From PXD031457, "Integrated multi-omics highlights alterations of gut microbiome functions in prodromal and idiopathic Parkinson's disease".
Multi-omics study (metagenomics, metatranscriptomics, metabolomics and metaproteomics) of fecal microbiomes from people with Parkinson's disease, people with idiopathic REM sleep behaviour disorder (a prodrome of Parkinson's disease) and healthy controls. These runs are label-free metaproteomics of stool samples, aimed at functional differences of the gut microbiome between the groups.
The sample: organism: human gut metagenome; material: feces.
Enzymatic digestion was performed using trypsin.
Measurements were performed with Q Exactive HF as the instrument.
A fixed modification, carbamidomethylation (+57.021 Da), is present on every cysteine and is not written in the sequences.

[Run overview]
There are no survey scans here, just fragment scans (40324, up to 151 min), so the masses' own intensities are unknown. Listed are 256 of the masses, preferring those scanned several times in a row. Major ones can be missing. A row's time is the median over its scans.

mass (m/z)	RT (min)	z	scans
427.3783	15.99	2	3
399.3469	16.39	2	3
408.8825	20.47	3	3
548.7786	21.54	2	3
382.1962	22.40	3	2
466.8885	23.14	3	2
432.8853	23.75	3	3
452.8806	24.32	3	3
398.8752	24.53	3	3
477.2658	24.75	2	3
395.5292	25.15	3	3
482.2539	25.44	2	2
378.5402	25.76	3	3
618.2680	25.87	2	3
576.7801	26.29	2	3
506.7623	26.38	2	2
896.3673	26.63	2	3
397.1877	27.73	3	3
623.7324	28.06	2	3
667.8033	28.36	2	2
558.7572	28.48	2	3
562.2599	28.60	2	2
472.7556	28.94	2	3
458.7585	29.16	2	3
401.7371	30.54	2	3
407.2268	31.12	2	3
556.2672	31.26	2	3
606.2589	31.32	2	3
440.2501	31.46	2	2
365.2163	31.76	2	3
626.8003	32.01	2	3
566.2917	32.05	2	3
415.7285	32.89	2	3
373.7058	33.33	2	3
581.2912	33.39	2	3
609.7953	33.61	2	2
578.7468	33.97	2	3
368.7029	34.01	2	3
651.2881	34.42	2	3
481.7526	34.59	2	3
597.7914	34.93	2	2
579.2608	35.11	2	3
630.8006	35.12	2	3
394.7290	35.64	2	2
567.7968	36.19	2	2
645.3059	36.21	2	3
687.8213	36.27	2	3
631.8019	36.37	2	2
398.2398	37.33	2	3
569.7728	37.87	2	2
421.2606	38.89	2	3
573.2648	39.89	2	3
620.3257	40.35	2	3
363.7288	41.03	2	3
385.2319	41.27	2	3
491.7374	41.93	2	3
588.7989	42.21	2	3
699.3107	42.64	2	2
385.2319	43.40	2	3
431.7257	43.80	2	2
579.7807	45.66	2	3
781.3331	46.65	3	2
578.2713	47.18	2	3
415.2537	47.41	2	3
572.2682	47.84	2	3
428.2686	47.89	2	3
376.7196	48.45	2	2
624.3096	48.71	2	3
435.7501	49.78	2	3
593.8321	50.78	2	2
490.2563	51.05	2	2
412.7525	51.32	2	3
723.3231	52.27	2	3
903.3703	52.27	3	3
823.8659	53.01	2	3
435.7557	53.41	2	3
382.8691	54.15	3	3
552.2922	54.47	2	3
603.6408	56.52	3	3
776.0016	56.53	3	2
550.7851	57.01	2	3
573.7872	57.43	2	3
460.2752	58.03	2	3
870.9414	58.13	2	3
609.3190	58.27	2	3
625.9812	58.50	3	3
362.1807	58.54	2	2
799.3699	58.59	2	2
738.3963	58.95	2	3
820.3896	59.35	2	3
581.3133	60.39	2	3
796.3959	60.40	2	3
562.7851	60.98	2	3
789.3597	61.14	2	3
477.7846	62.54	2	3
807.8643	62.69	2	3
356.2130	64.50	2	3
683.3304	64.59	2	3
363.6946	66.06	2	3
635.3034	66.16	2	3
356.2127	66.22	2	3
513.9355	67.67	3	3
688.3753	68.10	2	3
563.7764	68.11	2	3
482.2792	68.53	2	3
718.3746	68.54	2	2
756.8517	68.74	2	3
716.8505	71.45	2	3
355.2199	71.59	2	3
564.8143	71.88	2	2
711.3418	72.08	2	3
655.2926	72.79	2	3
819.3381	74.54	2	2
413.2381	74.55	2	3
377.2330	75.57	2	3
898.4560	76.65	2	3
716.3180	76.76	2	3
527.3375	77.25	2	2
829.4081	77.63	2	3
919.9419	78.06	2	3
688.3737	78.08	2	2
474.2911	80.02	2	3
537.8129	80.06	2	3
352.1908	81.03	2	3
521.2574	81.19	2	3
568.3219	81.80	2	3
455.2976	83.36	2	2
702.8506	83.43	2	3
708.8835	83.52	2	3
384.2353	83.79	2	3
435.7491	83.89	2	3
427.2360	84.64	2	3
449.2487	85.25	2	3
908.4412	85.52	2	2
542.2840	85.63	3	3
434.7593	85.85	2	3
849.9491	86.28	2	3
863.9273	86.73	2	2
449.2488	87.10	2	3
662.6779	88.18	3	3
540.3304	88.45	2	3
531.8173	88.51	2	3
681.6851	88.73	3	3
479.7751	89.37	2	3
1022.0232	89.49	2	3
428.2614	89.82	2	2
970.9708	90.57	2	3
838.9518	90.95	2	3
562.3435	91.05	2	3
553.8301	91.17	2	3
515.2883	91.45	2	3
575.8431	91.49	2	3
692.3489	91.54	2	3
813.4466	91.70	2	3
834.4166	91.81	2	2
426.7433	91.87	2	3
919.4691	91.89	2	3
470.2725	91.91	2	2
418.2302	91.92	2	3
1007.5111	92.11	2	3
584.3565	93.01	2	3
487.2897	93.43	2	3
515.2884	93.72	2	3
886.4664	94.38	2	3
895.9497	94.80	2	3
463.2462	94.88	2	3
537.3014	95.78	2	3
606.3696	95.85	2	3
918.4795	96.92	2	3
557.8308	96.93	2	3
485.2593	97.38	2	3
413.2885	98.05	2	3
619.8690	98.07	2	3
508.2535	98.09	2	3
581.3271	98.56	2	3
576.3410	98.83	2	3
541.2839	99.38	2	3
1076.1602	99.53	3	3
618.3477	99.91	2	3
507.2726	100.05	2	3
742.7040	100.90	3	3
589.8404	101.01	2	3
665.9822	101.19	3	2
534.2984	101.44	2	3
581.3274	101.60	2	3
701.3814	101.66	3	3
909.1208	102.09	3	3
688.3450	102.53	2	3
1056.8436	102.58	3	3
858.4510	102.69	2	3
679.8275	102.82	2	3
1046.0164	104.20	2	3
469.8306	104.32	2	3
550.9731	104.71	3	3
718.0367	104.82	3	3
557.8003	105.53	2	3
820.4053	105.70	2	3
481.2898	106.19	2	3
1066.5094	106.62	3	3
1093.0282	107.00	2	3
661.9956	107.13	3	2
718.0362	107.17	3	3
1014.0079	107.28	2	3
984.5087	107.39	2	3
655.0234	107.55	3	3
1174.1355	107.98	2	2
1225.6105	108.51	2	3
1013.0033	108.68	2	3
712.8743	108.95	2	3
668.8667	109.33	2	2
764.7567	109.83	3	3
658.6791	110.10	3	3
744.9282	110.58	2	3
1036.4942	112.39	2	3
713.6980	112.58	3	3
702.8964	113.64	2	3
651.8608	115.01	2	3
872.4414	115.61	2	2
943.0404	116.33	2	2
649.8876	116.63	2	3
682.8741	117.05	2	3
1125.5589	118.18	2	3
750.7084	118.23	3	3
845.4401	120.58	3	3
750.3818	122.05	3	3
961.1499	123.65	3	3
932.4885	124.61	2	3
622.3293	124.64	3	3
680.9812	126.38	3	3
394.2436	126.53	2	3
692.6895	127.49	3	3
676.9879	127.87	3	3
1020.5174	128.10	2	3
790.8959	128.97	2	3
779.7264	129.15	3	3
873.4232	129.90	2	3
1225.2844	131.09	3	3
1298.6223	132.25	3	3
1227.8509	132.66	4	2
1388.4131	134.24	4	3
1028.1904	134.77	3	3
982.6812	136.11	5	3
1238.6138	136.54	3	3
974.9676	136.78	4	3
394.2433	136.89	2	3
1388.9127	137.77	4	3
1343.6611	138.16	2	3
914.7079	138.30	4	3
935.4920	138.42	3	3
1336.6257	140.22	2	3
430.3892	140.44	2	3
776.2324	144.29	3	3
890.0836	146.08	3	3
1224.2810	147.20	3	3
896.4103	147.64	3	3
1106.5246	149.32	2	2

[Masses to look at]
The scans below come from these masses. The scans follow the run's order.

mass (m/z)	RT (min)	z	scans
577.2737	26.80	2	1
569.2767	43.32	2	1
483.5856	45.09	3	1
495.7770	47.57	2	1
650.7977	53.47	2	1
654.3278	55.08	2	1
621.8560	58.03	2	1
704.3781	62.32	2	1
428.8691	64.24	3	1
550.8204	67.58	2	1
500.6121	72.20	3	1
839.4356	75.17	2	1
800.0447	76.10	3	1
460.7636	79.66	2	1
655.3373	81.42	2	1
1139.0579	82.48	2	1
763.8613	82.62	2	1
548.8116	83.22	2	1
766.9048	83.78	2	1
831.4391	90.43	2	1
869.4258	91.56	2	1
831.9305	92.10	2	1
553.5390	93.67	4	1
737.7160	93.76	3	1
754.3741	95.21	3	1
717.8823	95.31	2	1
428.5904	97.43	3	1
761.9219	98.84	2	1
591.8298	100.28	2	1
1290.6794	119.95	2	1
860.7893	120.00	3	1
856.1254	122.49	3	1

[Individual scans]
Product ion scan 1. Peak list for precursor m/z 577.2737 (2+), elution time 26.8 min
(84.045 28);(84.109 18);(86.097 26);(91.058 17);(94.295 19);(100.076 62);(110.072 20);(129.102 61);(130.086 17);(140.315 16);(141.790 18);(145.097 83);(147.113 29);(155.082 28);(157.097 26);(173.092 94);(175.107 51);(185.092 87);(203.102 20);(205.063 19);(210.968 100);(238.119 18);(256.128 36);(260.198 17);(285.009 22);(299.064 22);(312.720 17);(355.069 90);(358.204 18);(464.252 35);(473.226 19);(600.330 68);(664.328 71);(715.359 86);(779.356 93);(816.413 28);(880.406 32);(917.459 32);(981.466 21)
Match: ATTTDAEGM(+15.99)IK - 99%
Ions assigned: immonium E-H2O = 84.045 | immonium L/I = 86.097 | y1-H2O = 129.102 | y1-NH3 = 130.086 | a2 = 145.097 | y1 = 147.113 | b2-H2O = 155.082 | b2 = 173.092 | b3-H2O = 256.128 | y2 = 260.198 | y4 = 464.252 | y6-CH4SO = 600.330 | y6 = 664.328 | y7-CH4SO = 715.359 | y7 = 779.356 | y8-CH4SO = 816.413 | y8 = 880.406 | y9-CH4SO = 917.459 | y9 = 981.466

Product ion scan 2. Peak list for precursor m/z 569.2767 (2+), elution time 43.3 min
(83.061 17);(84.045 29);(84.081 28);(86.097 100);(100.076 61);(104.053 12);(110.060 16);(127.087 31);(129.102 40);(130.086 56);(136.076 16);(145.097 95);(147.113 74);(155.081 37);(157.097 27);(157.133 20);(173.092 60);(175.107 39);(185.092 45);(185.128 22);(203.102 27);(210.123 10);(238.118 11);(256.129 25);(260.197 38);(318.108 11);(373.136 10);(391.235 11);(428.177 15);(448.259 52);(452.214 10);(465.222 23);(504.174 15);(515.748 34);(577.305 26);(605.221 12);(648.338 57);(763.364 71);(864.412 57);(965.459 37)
Relative to scan 1, the neutral mass is about 15.99 Da lighter. Shared peaks include scan 1's b2, y1 and y2. Moved by the same mass: that scan's y4 to 448.259, y6 to 648.338, y7 to 763.364, y8 to 864.412, y9 to 965.459.
Match: ATTTDAEGMIK - 99%
Ions assigned: immonium E-H2O = 84.045 | immonium K-NH3 = 84.081 | immonium L/I = 86.097 | immonium M = 104.053 | y1-H2O = 129.102 | y1-NH3 = 130.086 | a2 = 145.097 | y1 = 147.113 | b2-H2O = 155.081 | b2 = 173.092 | int. TT-CO = 175.107 | int. TT-H2O = 185.092 | int. TT = 203.102 | b3-H2O = 256.129 | y2 = 260.197 | int. EGM = 318.108 | int. DAEG = 373.136 | y3 = 391.235 | y4 = 448.259 | y5 = 577.305 | y6 = 648.338 | y7 = 763.364 | y8 = 864.412 | y9 = 965.459

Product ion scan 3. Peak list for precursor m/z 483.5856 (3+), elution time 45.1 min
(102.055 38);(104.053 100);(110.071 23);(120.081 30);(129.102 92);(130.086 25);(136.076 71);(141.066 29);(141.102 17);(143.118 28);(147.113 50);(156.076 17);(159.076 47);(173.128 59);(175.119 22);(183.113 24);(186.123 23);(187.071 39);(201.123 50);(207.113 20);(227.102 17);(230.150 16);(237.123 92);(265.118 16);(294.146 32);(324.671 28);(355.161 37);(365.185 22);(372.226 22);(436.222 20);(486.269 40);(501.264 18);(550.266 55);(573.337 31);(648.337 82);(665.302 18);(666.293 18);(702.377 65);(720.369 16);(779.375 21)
Match: GKDVTVEGINAAM(+15.99)K - 99%
Ions assigned: immonium E = 102.055 | immonium M = 104.053 | y1-H2O = 129.102 | y1-NH3 = 130.086 | y1 = 147.113 | b2 = 186.123 | y2-CH4SO = 230.150 | y2 = 294.146 | y3 = 365.185 | y4-CH4SO = 372.226 | y4 = 436.222 | y5-CH4SO = 486.269 | b5 = 501.264 | y5 = 550.266 | y7 = 720.369

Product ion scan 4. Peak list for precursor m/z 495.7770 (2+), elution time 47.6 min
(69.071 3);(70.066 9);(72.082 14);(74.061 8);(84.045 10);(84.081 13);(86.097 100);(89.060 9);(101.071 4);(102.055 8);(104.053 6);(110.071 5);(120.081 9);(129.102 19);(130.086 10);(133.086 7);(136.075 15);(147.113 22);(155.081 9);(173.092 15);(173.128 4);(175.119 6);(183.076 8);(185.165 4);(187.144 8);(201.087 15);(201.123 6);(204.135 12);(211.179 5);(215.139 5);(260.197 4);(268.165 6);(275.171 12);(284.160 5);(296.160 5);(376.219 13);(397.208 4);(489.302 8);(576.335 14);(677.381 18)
Match: EAITSLTAGK - 99%
Ions assigned: immonium T = 74.061 | immonium E-H2O = 84.045 | immonium K-NH3 = 84.081 | immonium L/I = 86.097 | a1 = 102.055 | y1-H2O = 129.102 | y1-NH3 = 130.086 | y1 = 147.113 | a2 = 173.092 | int. SL-CO = 173.128 | b2-H2O = 183.076 | int. IT-CO = 187.144 | b2 = 201.087 | int. SL = 201.123 | y2 = 204.135 | int. IT = 215.139 | y3 = 275.171 | b3-H2O = 296.160 | y4 = 376.219 | b4-H2O = 397.208 | y5 = 489.302 | y6 = 576.335 | y7 = 677.381

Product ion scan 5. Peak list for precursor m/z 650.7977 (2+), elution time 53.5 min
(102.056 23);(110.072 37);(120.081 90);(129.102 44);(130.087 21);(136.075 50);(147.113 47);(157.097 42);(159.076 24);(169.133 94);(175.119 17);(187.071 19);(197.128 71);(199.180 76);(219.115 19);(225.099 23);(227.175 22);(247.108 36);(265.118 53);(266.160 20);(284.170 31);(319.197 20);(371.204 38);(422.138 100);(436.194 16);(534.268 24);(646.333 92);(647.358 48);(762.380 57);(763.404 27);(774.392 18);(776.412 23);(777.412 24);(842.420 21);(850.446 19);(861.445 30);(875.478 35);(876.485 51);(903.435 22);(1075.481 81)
Match: EYM(+15.99)VDLYSHK - 99%
Ions assigned: a1 = 102.056 | immonium H = 110.072 | y1-H2O = 129.102 | y1-NH3 = 130.087 | immonium Y = 136.075 | y1 = 147.113 | a2 = 265.118 | y2-H2O = 266.160 | y2 = 284.170 | y3 = 371.204 | b3-H2O = 422.138 | y4 = 534.268 | y5 = 647.358 | y6 = 762.380 | y7 = 861.445

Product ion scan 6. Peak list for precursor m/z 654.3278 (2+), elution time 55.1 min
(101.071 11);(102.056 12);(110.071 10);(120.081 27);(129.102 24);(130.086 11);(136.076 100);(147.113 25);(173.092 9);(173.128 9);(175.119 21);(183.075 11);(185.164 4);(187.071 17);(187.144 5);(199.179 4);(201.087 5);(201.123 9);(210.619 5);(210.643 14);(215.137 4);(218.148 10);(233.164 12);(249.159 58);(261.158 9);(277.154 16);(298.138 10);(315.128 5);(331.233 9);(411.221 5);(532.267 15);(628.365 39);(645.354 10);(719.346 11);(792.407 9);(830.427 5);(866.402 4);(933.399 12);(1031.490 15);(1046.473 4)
Match: YLNSSDPAELAK - 99%
Ions assigned: immonium E = 102.056 | y1-H2O = 129.102 | y1-NH3 = 130.086 | immonium Y = 136.076 | y1 = 147.113 | int. AE-CO = 173.092 | int. AE-H2O = 183.075 | int. AE = 201.087 | y2-NH3 = 201.123 | y2 = 218.148 | a2 = 249.159 | b2 = 277.154 | int. PAE = 298.138 | y3 = 331.233 | int. PAEL = 411.221 | y6 = 628.365 | y8 = 830.427 | y10 = 1031.490

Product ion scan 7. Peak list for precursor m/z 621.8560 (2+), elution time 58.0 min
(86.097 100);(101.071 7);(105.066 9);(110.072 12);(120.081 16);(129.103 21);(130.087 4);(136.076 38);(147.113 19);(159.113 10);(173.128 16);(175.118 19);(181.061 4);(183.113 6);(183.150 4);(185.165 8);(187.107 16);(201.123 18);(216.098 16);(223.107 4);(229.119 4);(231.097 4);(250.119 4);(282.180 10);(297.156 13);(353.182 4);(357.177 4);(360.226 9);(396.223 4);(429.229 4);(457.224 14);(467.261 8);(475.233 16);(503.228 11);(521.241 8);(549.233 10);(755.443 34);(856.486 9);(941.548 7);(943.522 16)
Match: none found

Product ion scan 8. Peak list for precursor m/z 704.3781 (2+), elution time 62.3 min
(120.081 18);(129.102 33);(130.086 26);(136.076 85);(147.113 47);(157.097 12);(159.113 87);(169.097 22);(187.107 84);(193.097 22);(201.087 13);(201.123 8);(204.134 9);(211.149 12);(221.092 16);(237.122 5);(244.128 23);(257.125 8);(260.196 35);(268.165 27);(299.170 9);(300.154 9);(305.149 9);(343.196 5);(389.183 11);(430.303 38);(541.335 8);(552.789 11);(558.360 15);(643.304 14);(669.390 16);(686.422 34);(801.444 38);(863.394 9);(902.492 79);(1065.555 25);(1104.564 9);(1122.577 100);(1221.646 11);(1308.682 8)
Match: VSVGYTDQQGIIK - 99%
Ions assigned: y1-H2O = 129.102 | y1-NH3 = 130.086 | immonium Y = 136.076 | y1 = 147.113 | int. VG = 157.097 | a2 = 159.113 | b2-H2O = 169.097 | b2 = 187.107 | int. GY-CO = 193.097 | int. GY = 221.092 | int. SVG = 244.128 | int. QQ = 257.125 | y2 = 260.196 | b3-H2O = 268.165 | int. QGI = 299.170 | b4 = 343.196 | y4 = 430.303 | y5-NH3 = 541.335 | y10-H2O 2+ = 552.789 | y5 = 558.360 | y6-NH3 = 669.390 | y6 = 686.422 | y7 = 801.444 | y8 = 902.492 | y9 = 1065.555 | y10-H2O = 1104.564 | y10 = 1122.577 | y11 = 1221.646 | y12 = 1308.682

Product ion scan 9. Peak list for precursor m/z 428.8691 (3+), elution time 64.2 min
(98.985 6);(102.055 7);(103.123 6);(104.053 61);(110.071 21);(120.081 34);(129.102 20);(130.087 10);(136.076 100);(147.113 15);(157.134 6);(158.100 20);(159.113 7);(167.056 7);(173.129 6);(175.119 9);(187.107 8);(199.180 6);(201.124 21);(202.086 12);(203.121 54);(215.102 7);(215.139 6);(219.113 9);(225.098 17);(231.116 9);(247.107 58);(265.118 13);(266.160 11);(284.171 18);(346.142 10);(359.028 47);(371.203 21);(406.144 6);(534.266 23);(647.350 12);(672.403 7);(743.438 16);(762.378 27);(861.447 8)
Against scan 5, the neutral mass is about 16.00 Da lighter. Recurring here: that scan's y1, y2, y3, y4, y5, y6 and y7.
Match: EYMVDLYSHK - 99%
Ions assigned: a1 = 102.055 | immonium M = 104.053 | immonium H = 110.071 | y1-H2O = 129.102 | y1-NH3 = 130.087 | immonium Y = 136.076 | y1 = 147.113 | int. VD-CO = 187.107 | int. MV-CO = 203.121 | int. VD = 215.102 | int. SH = 225.098 | int. MV = 231.116 | a2 = 265.118 | y2-H2O = 266.160 | y2 = 284.171 | int. MVD = 346.142 | y3 = 371.203 | b3-H2O = 406.144 | y4 = 534.266 | y5 = 647.350 | y6 = 762.378 | y7 = 861.447

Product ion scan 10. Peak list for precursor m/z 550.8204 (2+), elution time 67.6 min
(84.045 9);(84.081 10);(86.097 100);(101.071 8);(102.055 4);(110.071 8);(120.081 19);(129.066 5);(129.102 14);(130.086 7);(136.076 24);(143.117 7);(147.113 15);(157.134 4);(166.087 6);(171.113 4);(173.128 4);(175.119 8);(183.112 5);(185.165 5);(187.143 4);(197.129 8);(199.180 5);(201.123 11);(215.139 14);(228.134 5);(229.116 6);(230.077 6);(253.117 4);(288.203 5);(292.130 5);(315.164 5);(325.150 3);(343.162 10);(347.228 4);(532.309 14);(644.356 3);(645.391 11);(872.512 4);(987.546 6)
Match: IDGGLIGGASLK - 99%
Ions assigned: immonium K-NH3 = 84.081 | immonium L/I = 86.097 | int. GA-CO = 101.071 | int. GA = 129.066 | y1-H2O = 129.102 | y1-NH3 = 130.086 | int. GL-CO = 143.117 | y1 = 147.113 | int. GL = 171.113 | a2 = 201.123 | int. GGL = 228.134 | b2 = 229.116 | int. DGG = 230.077 | a4 = 315.164 | b4-H2O = 325.150 | b4 = 343.162 | y3 = 347.228 | y6 = 532.309 | y7 = 645.391 | y10 = 872.512 | y11 = 987.546

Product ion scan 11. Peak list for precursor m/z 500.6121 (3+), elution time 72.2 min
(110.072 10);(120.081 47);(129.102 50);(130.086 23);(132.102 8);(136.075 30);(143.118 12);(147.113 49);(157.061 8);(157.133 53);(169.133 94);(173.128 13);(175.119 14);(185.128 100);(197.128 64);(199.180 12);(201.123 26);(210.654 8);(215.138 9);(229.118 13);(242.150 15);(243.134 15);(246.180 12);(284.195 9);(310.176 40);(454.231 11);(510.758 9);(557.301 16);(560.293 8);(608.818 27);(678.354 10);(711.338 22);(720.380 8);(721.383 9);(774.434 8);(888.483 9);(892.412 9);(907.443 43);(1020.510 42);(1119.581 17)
Match: LAVPVINDRPDYK - 99%
Ions assigned: y1-H2O = 129.102 | y1-NH3 = 130.086 | immonium Y = 136.075 | y1 = 147.113 | a2 = 157.133 | int. VP-CO = 169.133 | b2 = 185.128 | int. VP = 197.128 | b3 = 284.195 | y2 = 310.176 | y8 2+ = 510.758 | y9 2+ = 560.293 | y10 2+ = 608.818 | y5 = 678.354 | y8 = 1020.510 | y9 = 1119.581

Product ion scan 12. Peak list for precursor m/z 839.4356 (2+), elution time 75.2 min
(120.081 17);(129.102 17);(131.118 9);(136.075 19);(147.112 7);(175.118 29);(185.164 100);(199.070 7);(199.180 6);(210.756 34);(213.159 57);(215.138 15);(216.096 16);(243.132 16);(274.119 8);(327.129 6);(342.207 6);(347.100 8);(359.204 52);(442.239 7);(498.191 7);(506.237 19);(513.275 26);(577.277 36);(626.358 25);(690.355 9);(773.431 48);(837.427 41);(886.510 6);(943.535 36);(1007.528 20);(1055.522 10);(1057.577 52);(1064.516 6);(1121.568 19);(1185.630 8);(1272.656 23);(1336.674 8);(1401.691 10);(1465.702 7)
Match: VIESQNGLFIAM(+15.99)PSR - 99%
Ions assigned: immonium F = 120.081 | y1 = 175.118 | a2 = 185.164 | b2 = 213.159 | int. IE-CO = 215.138 | int. SQ = 216.096 | int. IE = 243.132 | b3 = 342.207 | y3 = 359.204 | y4-CH4SO = 442.239 | y4 = 506.237 | y5-CH4SO = 513.275 | y5 = 577.277 | y6-CH4SO = 626.358 | y6 = 690.355 | y7-CH4SO = 773.431 | y7 = 837.427 | y8-CH4SO = 886.510 | y9-CH4SO = 943.535 | y9 = 1007.528 | y10-CH4SO = 1057.577 | y10 = 1121.568 | y11-CH4SO = 1185.630 | y12-CH4SO = 1272.656 | y12 = 1336.674 | y13-CH4SO = 1401.691 | y13 = 1465.702

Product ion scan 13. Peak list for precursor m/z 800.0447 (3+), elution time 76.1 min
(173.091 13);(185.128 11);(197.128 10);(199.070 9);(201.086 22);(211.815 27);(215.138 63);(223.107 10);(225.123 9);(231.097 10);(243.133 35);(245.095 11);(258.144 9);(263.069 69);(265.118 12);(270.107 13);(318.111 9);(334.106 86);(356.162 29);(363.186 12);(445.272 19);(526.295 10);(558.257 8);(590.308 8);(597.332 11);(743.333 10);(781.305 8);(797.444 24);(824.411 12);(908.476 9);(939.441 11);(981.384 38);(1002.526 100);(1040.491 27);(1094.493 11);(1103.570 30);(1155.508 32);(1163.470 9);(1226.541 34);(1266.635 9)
Match: AEIGDHDENISYEQSIAHLEK - 90%
Ions assigned: a2 = 173.091 | b2 = 201.086 | y2-H2O = 258.144 | y4 = 526.295 | y5 = 597.332 | y7 = 797.444 | y8-NH3 = 908.476 | b9 = 981.384

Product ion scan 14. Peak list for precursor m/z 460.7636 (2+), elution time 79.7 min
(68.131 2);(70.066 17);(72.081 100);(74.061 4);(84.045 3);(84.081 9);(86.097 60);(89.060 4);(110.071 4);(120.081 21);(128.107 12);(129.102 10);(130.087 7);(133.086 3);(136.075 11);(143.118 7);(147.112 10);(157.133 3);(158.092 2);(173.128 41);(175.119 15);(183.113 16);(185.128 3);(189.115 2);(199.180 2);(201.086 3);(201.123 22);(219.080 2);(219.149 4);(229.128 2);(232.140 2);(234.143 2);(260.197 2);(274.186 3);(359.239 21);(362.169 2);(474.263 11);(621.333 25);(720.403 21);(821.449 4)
Match: VTVFDLAR - 98%
Ions assigned: immonium V = 72.081 | immonium T = 74.061 | immonium L/I = 86.097 | immonium F = 120.081 | int. LA-CO = 157.133 | y1-NH3 = 158.092 | a2 = 173.128 | y1 = 175.119 | b2-H2O = 183.113 | int. LA = 185.128 | b2 = 201.123 | y2-NH3 = 229.128 | y3 = 359.239 | int. VFD = 362.169 | y4 = 474.263 | y5 = 621.333 | y6 = 720.403 | y7 = 821.449

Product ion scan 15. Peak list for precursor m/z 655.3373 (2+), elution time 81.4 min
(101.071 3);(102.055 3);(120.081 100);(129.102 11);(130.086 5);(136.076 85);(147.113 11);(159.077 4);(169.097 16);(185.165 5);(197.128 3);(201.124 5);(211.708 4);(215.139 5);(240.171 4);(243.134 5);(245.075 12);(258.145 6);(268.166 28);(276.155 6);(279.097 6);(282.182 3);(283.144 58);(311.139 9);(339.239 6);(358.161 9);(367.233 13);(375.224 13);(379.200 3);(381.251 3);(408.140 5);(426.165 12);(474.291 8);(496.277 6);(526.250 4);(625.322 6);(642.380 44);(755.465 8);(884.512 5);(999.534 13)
Match: FYDELPAVVEK - 99%
Ions assigned: immonium E = 102.055 | immonium F = 120.081 | y1-H2O = 129.102 | y1-NH3 = 130.086 | immonium Y = 136.076 | y1 = 147.113 | int. PA = 169.097 | int. EL-CO = 215.139 | int. EL = 243.134 | int. DE = 245.075 | y2-H2O = 258.145 | int. PAV = 268.166 | y2 = 276.155 | int. YD = 279.097 | int. LPA = 282.182 | a2 = 283.144 | b2 = 311.139 | int. DEL = 358.161 | int. PAVV = 367.233 | y3 = 375.224 | int. LPAV = 381.251 | int. YDE = 408.140 | b3 = 426.165 | y4 = 474.291 | int. PAVVE = 496.277 | y6 = 642.380 | y7 = 755.465 | y8 = 884.512 | y9 = 999.534

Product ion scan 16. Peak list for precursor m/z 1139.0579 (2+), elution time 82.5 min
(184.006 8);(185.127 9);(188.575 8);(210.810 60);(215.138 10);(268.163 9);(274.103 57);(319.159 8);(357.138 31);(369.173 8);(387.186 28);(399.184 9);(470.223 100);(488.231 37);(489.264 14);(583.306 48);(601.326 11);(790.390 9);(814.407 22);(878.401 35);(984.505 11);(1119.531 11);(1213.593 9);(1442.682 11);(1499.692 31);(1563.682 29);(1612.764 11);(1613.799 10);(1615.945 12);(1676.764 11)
Match: SDAITIIGGGDSAAAVNQM(+15.99)GLGDK - 90%
Ions assigned: int. AI = 185.127 | int. IT = 215.138 | b3 = 274.103 | y3 = 319.159 | b4-H2O = 369.173 | b4 = 387.186 | b5-H2O = 470.223 | b5 = 488.231 | y5 = 489.264 | b6-H2O = 583.306 | b6 = 601.326 | y8-CH4SO = 814.407 | y8 = 878.401 | y10-CH4SO = 984.505 | y11 = 1119.531 | y16-CH4SO = 1442.682 | y17-CH4SO = 1499.692 | y17 = 1563.682 | y18-CH4SO = 1612.764 | y18 = 1676.764

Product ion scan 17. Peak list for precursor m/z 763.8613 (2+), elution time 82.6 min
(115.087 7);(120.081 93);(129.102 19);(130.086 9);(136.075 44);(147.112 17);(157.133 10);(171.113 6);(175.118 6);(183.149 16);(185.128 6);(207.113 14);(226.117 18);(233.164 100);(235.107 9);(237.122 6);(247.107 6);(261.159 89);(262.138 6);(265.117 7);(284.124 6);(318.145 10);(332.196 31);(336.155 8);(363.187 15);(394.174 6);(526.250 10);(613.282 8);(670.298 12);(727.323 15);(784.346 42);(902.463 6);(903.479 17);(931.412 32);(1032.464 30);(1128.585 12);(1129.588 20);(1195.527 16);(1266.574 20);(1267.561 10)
Match: FLAYTFGGGSYTDK - 99%
Ions assigned: immonium F = 120.081 | y1-H2O = 129.102 | y1-NH3 = 130.086 | immonium Y = 136.075 | y1 = 147.112 | int. LA-CO = 157.133 | int. LA = 185.128 | int. AY-CO = 207.113 | a2 = 233.164 | int. AY = 235.107 | int. YT-CO = 237.122 | int. YT-H2O = 247.107 | b2 = 261.159 | y2 = 262.138 | int. YT = 265.117 | int. AYT-H2O = 318.145 | b3 = 332.196 | int. AYT = 336.155 | y3 = 363.187 | y4 = 526.250 | y5 = 613.282 | y6 = 670.298 | y7 = 727.323 | y8 = 784.346 | y9 = 931.412 | y10 = 1032.464 | y11 = 1195.527

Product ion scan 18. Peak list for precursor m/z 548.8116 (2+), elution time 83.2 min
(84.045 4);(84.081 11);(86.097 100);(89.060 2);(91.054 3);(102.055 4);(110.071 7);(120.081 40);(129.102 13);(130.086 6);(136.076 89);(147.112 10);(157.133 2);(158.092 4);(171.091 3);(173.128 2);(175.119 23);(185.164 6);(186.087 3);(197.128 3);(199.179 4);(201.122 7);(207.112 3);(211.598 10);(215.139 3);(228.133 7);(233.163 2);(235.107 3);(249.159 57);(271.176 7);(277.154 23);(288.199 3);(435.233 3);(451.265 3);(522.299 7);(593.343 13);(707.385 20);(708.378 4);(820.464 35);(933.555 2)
Match: YLLNAAYLR - 99%
Ions assigned: immonium L/I = 86.097 | immonium Y = 136.076 | y1-NH3 = 158.092 | y1 = 175.119 | int. NA = 186.087 | int. AY-CO = 207.112 | int. LN = 228.133 | int. AY = 235.107 | a2 = 249.159 | y2-NH3 = 271.176 | b2 = 277.154 | y2 = 288.199 | y3 = 451.265 | y4 = 522.299 | y5 = 593.343 | y6 = 707.385 | y6 isotope = 708.378 | y7 = 820.464 | y8 = 933.555

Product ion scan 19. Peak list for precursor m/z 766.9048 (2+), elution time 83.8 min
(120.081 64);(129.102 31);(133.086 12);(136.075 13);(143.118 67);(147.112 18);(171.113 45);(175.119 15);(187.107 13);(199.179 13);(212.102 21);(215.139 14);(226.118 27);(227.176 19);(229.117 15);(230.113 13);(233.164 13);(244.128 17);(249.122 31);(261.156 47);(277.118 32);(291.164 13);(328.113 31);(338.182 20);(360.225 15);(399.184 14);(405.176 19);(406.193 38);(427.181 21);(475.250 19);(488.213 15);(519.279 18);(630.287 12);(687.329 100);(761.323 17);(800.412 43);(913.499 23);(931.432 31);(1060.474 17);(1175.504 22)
Match: FEQTLILPDDVNK as its M+1 isotope - 99%
Ions assigned: immonium F = 120.081 | y1-H2O = 129.102 | y1 = 147.112 | int. LI-CO = 199.179 | int. QT-H2O = 212.102 | int. TL = 215.139 | int. LI = 227.176 | int. QT = 230.113 | y2-NH3 = 244.128 | a2 = 249.122 | y2 = 261.156 | b2 = 277.118 | int. PDD = 328.113 | y3 = 360.225 | b3 = 405.176 | int. PDDV = 427.181 | y4 = 475.250 | b4-H2O = 488.213 | y6 = 687.329 | y7 = 800.412 | y8 = 913.499

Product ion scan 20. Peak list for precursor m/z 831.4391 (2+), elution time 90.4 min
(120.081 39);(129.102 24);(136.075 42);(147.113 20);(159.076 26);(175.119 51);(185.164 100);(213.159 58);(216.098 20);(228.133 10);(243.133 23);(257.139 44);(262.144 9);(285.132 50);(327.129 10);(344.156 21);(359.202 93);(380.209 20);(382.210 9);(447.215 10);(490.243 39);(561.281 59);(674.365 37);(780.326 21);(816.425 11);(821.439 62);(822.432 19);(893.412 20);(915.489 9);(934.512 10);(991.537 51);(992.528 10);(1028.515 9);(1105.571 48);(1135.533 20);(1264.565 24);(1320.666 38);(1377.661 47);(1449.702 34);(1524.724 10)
Relative to scan 12, this peptide measures about 15.99 Da lighter. The peaks in common include scan 12's b2, y1 and y3. Moved by the same mass: that scan's y4 to 490.243, y5 to 561.281, y6 to 674.365, y7 to 821.439, y9 to 991.537.
Match: VIESQNGLFIAMPSR - 99%
Ions assigned: immonium F = 120.081 | y1 = 175.119 | a2 = 185.164 | b2 = 213.159 | int. SQ = 216.098 | int. IE = 243.133 | y3 = 359.202 | y4 = 490.243 | y5 = 561.281 | y6 = 674.365 | y7 = 821.439 | precursor-H2O 2+ = 822.432 | y8 = 934.512 | y9 = 991.537 | y9 isotope = 992.528 | y10 = 1105.571 | y12 = 1320.666 | y13 = 1449.702

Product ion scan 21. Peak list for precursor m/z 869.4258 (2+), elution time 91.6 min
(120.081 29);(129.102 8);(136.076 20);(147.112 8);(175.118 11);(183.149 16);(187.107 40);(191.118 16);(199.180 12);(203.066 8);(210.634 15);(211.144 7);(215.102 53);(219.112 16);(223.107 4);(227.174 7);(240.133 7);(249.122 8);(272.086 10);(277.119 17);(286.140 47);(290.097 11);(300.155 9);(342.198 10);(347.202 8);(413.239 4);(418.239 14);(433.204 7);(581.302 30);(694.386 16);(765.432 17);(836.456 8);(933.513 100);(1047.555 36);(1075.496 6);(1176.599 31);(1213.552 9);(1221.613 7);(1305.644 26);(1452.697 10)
Match: DVAFEENPAAIYAATR - 99%
Ions assigned: immonium F = 120.081 | immonium Y = 136.076 | y1 = 175.118 | a2 = 187.107 | int. AF-CO = 191.118 | b2 = 215.102 | int. AF = 219.112 | int. PAA = 240.133 | int. FE-CO = 249.122 | int. FE = 277.119 | b3 = 286.140 | y3 = 347.202 | y4 = 418.239 | b4 = 433.204 | y5 = 581.302 | y6 = 694.386 | y7 = 765.432 | y8 = 836.456 | y9 = 933.513 | y10 = 1047.555 | y11 = 1176.599 | y12 = 1305.644 | y13 = 1452.697

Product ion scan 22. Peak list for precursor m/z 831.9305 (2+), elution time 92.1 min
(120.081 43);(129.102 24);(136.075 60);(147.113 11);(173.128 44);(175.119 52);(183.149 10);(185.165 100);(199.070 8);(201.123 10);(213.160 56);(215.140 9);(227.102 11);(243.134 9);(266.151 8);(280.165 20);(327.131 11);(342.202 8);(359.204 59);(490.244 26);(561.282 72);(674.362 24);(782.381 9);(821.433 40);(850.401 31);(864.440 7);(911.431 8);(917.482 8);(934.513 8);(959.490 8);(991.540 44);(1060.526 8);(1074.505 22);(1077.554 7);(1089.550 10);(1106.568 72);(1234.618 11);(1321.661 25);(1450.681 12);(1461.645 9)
Against scan 20, this peptide measures about 0.98 Da heavier. Recurring here: scan 20's y1, y3, y4, y5, y6, y7, y8 and y9. Shifted by that mass: that scan's y10 to 1106.568, y12 to 1321.661.
Match: VIESQN(+0.98)GLFIAMPSR - 99%
Ions assigned: immonium F = 120.081 | y1 = 175.119 | a2 = 185.165 | b2 = 213.160 | int. IE-CO = 215.140 | int. IE = 243.134 | b3 = 342.202 | y3 = 359.204 | y4 = 490.244 | y5 = 561.282 | y6 = 674.362 | y7 = 821.433 | y8-NH3 = 917.482 | y8 = 934.513 | y9 = 991.540 | y10 = 1106.568 | y11 = 1234.618 | y12 = 1321.661

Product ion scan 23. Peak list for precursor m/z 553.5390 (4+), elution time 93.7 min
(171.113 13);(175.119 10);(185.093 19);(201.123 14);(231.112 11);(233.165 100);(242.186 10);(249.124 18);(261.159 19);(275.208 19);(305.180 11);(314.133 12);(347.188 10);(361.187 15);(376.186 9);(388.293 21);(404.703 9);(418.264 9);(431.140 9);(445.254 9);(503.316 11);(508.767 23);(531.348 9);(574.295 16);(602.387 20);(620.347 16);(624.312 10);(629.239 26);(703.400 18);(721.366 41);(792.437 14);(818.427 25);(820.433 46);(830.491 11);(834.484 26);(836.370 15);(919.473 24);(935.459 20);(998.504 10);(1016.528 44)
Match: FLDPPLHEFVPTDEADIKK - 99%
Ions assigned: a2 = 233.165 | int. IK = 242.186 | b2 = 261.159 | y2 = 275.208 | int. PTD = 314.133 | b3 = 376.186 | y3 = 388.293 | int. DEAD = 431.140 | int. PPLH = 445.254 | y4 = 503.316 | y9 2+ = 508.767 | int. PPLHE = 574.295 | int. PLHEF = 624.312 | int. PTDEAD = 629.239 | y6 = 703.400 | int. PPLHEF = 721.366 | a7 = 792.437 | y7 = 818.427 | b7 = 820.433 | y8 = 919.473 | y9 = 1016.528

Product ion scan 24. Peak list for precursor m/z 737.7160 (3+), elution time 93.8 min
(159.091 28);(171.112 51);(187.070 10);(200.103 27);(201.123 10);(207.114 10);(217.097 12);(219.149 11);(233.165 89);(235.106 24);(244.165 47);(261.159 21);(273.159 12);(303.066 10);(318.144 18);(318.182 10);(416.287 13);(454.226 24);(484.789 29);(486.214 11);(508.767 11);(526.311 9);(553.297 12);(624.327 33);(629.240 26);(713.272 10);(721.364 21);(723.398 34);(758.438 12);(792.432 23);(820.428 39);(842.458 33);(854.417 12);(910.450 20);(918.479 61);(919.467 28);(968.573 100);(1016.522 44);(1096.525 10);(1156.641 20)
Same neutral mass as scan 23, in a different charge state and at about the same time. The peaks in common include scan 23's b2, b7, y8, y9 and y9 2+.
Match: FLDPPLHEFVPTDEADIKK - 90%
Ions assigned: a2 = 233.165 | b2 = 261.159 | y9 2+ = 508.767 | int. PTDEAD = 629.240 | int. PPLHEF = 721.364 | a7 = 792.432 | b7 = 820.428 | y16 2+ = 918.479 | y8 = 919.467 | y9 = 1016.522 | b9 = 1096.525

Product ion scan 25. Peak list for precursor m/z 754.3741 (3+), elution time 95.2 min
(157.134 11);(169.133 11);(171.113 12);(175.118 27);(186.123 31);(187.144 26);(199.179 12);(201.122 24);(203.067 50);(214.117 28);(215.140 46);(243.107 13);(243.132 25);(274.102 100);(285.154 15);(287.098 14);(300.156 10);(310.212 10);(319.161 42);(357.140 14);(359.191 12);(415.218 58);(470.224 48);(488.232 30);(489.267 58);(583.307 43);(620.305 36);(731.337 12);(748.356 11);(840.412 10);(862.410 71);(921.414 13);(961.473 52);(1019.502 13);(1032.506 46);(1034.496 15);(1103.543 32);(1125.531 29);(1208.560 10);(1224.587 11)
Against scan 16, this peptide measures about 16.00 Da lighter. The peaks in common include that scan's b3, b5, y3 and y5. Shifted by that mass: that scan's y8 to 862.410, y11 to 1103.543.
Match: SDAITIIGGGDSAAAVNQMGLGDK - 90%
Ions assigned: int. IG = 171.113 | int. VN-CO = 186.123 | int. IT-CO = 187.144 | b2 = 203.067 | int. VN = 214.117 | int. IT = 215.140 | int. NQ = 243.107 | b3 = 274.102 | int. AVN = 285.154 | int. GGGD = 287.098 | int. DAI = 300.156 | y3 = 319.161 | y4-NH3 = 415.218 | b5-H2O = 470.224 | b5 = 488.232 | y5 = 489.267 | b6-H2O = 583.307 | y6 = 620.305 | y7-NH3 = 731.337 | y7 = 748.356 | y8 = 862.410 | y9 = 961.473 | y10 = 1032.506 | y11 = 1103.543

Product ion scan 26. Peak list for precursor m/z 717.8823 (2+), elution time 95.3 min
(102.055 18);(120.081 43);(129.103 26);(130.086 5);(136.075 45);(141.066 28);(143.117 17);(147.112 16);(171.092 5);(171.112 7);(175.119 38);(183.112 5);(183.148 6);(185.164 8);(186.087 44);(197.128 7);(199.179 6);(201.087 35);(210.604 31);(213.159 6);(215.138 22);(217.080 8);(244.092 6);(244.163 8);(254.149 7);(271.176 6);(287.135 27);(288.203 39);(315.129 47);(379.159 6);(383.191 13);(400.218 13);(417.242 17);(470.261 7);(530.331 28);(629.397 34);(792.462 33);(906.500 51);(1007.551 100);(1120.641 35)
Match: GGAEITNYVIELR - 99%
Ions assigned: immonium E = 102.055 | immonium Y = 136.075 | y1 = 175.119 | int. VI-CO = 185.164 | b3 = 186.087 | int. IT-H2O = 197.128 | int. AE = 201.087 | int. VI = 213.159 | int. IT = 215.138 | y2-NH3 = 271.176 | a4 = 287.135 | y2 = 288.203 | b4 = 315.129 | int. TNY = 379.159 | y3-NH3 = 400.218 | y3 = 417.242 | y4 = 530.331 | y5 = 629.397 | y6 = 792.462 | y7 = 906.500 | y8 = 1007.551 | y9 = 1120.641

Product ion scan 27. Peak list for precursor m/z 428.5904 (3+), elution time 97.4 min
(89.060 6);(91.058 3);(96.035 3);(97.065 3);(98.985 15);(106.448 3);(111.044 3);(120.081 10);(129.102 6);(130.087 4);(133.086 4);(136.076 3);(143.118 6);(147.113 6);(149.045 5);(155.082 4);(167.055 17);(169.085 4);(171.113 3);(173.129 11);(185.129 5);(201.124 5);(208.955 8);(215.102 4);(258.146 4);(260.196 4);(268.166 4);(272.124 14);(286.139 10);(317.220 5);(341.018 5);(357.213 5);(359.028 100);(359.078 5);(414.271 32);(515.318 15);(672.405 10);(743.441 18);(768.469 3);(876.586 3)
Match: VDGILASITPGLK - 99%
Ions assigned: y1-H2O = 129.102 | y1-NH3 = 130.087 | y1 = 147.113 | b2 = 215.102 | y2 = 260.196 | int. PGL = 268.166 | b3 = 272.124 | int. DGI = 286.139 | y3 = 317.220 | y4 = 414.271 | y5 = 515.318

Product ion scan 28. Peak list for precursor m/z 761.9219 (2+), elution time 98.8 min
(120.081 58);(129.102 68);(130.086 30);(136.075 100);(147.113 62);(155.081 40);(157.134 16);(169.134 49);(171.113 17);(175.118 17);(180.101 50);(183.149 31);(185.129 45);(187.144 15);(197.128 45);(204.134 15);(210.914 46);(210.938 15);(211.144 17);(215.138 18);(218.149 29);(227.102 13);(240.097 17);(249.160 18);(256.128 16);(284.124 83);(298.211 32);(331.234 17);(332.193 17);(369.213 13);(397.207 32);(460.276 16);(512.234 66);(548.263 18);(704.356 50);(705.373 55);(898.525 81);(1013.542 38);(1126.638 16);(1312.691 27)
Match: IPGEIDPELVELAK - 99%
Ions assigned: y1-H2O = 129.102 | y1-NH3 = 130.086 | y1 = 147.113 | a2 = 183.149 | b2 = 211.144 | y2 = 218.149 | int. PGE = 284.124 | y3 = 331.234 | a4 = 369.213 | b4 = 397.207 | y4 = 460.276 | int. PGEID = 512.234 | b7-H2O = 704.356 | y13 2+ = 705.373 | y8 = 898.525 | y9 = 1013.542 | y10 = 1126.638 | y12 = 1312.691

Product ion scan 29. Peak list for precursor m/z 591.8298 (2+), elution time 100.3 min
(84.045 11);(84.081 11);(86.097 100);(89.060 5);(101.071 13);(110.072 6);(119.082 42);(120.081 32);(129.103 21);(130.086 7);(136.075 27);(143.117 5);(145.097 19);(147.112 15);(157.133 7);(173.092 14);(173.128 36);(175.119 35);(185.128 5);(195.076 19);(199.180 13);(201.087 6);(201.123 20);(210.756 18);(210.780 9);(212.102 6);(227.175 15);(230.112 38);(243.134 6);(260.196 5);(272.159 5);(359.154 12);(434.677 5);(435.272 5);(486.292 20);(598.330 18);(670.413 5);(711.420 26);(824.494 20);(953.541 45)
Match: TQEILYFLR - 99%
Ions assigned: immonium E-H2O = 84.045 | immonium L/I = 86.097 | immonium Q = 101.071 | immonium F = 120.081 | immonium Y = 136.075 | y1 = 175.119 | int. IL-CO = 199.180 | b2-H2O = 212.102 | int. IL = 227.175 | b2 = 230.112 | int. EI = 243.134 | b3 = 359.154 | y3 = 435.272 | y4 = 598.330 | y5 = 711.420 | y6 = 824.494 | y7 = 953.541

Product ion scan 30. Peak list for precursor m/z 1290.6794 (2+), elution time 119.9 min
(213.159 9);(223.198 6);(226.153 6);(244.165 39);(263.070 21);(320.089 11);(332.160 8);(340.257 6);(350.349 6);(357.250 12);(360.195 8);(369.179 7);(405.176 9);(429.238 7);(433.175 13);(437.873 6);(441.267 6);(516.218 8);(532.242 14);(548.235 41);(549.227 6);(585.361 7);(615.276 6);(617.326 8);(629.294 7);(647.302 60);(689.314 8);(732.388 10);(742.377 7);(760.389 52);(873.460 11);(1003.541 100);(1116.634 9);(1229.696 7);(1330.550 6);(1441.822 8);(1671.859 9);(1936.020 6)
Match: IVM(+15.99)DGLTYDDVLLIPAYSEVLPK - 99%
Ions assigned: b2 = 213.159 | y2-H2O = 226.153 | y2 = 244.165 | int. M(+15.99)D = 263.070 | int. M(+15.99)DG = 320.089 | int. PAY = 332.160 | int. LLI = 340.257 | y3 = 357.250 | b3 = 360.195 | int. SEVL = 429.238 | int. M(+15.99)DGL = 433.175 | int. DVLL = 441.267 | b5 = 532.242 | int. PAYSE = 548.235 | y5 = 585.361 | int. PAYSEV = 647.302 | y9 = 1003.541 | y10 = 1116.634 | y11 = 1229.696 | y17 = 1936.020

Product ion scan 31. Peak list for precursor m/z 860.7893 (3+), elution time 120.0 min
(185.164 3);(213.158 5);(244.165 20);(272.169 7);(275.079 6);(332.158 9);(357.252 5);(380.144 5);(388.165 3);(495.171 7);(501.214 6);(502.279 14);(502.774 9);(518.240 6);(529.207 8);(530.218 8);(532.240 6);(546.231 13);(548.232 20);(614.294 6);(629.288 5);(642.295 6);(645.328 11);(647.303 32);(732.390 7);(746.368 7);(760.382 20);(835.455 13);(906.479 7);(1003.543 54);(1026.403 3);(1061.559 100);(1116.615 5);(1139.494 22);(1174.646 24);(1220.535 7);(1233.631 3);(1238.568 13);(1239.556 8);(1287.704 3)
The same neutral mass as scan 30, in a different charge state and at about the same time. Shared peaks include scan 30's b2, b5, y2, y3, y9 and y10.
Match: IVM(+15.99)DGLTYDDVLLIPAYSEVLPK - 99%
Ions assigned: a2 = 185.164 | b2 = 213.158 | y2 = 244.165 | int. PAY = 332.158 | y3 = 357.252 | int. TYD = 380.144 | int. TYDD = 495.171 | y9 2+ = 502.279 | y9 2+ isotope = 502.774 | b5 = 532.240 | int. PAYSE = 548.232 | b6 = 645.328 | int. PAYSEV = 647.303 | b7 = 746.368 | y7 = 835.455 | y8 = 906.479 | y9 = 1003.543 | y10 = 1116.615 | b10 = 1139.494 | b11-H2O = 1220.535 | b11 = 1238.568 | b11 isotope = 1239.556

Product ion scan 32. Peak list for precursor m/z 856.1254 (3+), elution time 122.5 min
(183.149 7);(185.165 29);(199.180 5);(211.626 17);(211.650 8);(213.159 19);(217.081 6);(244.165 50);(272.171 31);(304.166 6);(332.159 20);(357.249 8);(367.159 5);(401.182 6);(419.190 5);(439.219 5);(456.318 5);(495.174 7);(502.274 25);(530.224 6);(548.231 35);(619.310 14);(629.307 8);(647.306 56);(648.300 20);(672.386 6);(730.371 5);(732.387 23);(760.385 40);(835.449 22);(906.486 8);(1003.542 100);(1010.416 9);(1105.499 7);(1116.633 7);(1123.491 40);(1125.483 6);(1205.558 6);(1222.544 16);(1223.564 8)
Match: IVMDGLTYDDVLLIPAYSEVLPK as its M+2 isotope - 99%
Ions assigned: a2 = 185.165 | b2 = 213.159 | int. SE = 217.081 | y2 = 244.165 | int. PAY = 332.159 | y3 = 357.249 | int. PAYS = 419.190 | y4 = 456.318 | int. TYDD = 495.174 | y9 2+ = 502.274 | int. PAYSE = 548.231 | int. PAYSEV = 647.306 | int. PAYSEV isotope = 648.300 | y6 = 672.386 | b7 = 730.371 | y7 = 835.449 | y8 = 906.486 | y9 = 1003.542 | b10-H2O = 1105.499 | y10 = 1116.633 | b10 = 1123.491 | b11 = 1222.544 | b11 isotope = 1223.564

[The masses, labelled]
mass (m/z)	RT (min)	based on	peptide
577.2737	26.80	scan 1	ATTTDAEGM(+15.99)IK
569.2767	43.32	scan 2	ATTTDAEGMIK
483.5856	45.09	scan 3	GKDVTVEGINAAM(+15.99)K
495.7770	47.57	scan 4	EAITSLTAGK
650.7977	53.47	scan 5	EYM(+15.99)VDLYSHK
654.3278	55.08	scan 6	YLNSSDPAELAK
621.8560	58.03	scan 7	not assigned
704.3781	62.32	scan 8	VSVGYTDQQGIIK
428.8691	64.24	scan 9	EYMVDLYSHK
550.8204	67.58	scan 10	IDGGLIGGASLK
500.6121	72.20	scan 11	LAVPVINDRPDYK
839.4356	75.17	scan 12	VIESQNGLFIAM(+15.99)PSR
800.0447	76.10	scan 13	AEIGDHDENISYEQSIAHLEK
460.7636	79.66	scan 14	VTVFDLAR
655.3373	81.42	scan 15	FYDELPAVVEK
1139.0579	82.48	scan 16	SDAITIIGGGDSAAAVNQM(+15.99)GLGDK
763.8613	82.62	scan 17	FLAYTFGGGSYTDK
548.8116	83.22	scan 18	YLLNAAYLR
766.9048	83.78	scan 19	FEQTLILPDDVNK as its M+1 isotope
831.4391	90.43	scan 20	VIESQNGLFIAMPSR
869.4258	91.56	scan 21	DVAFEENPAAIYAATR
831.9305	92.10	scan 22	VIESQN(+0.98)GLFIAMPSR
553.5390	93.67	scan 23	FLDPPLHEFVPTDEADIKK
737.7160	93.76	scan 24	FLDPPLHEFVPTDEADIKK
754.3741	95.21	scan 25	SDAITIIGGGDSAAAVNQMGLGDK
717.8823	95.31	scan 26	GGAEITNYVIELR
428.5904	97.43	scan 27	VDGILASITPGLK
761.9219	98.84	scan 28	IPGEIDPELVELAK
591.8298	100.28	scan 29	TQEILYFLR
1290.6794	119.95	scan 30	IVM(+15.99)DGLTYDDVLLIPAYSEVLPK
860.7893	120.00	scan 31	IVM(+15.99)DGLTYDDVLLIPAYSEVLPK
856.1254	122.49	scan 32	IVMDGLTYDDVLLIPAYSEVLPK as its M+2 isotope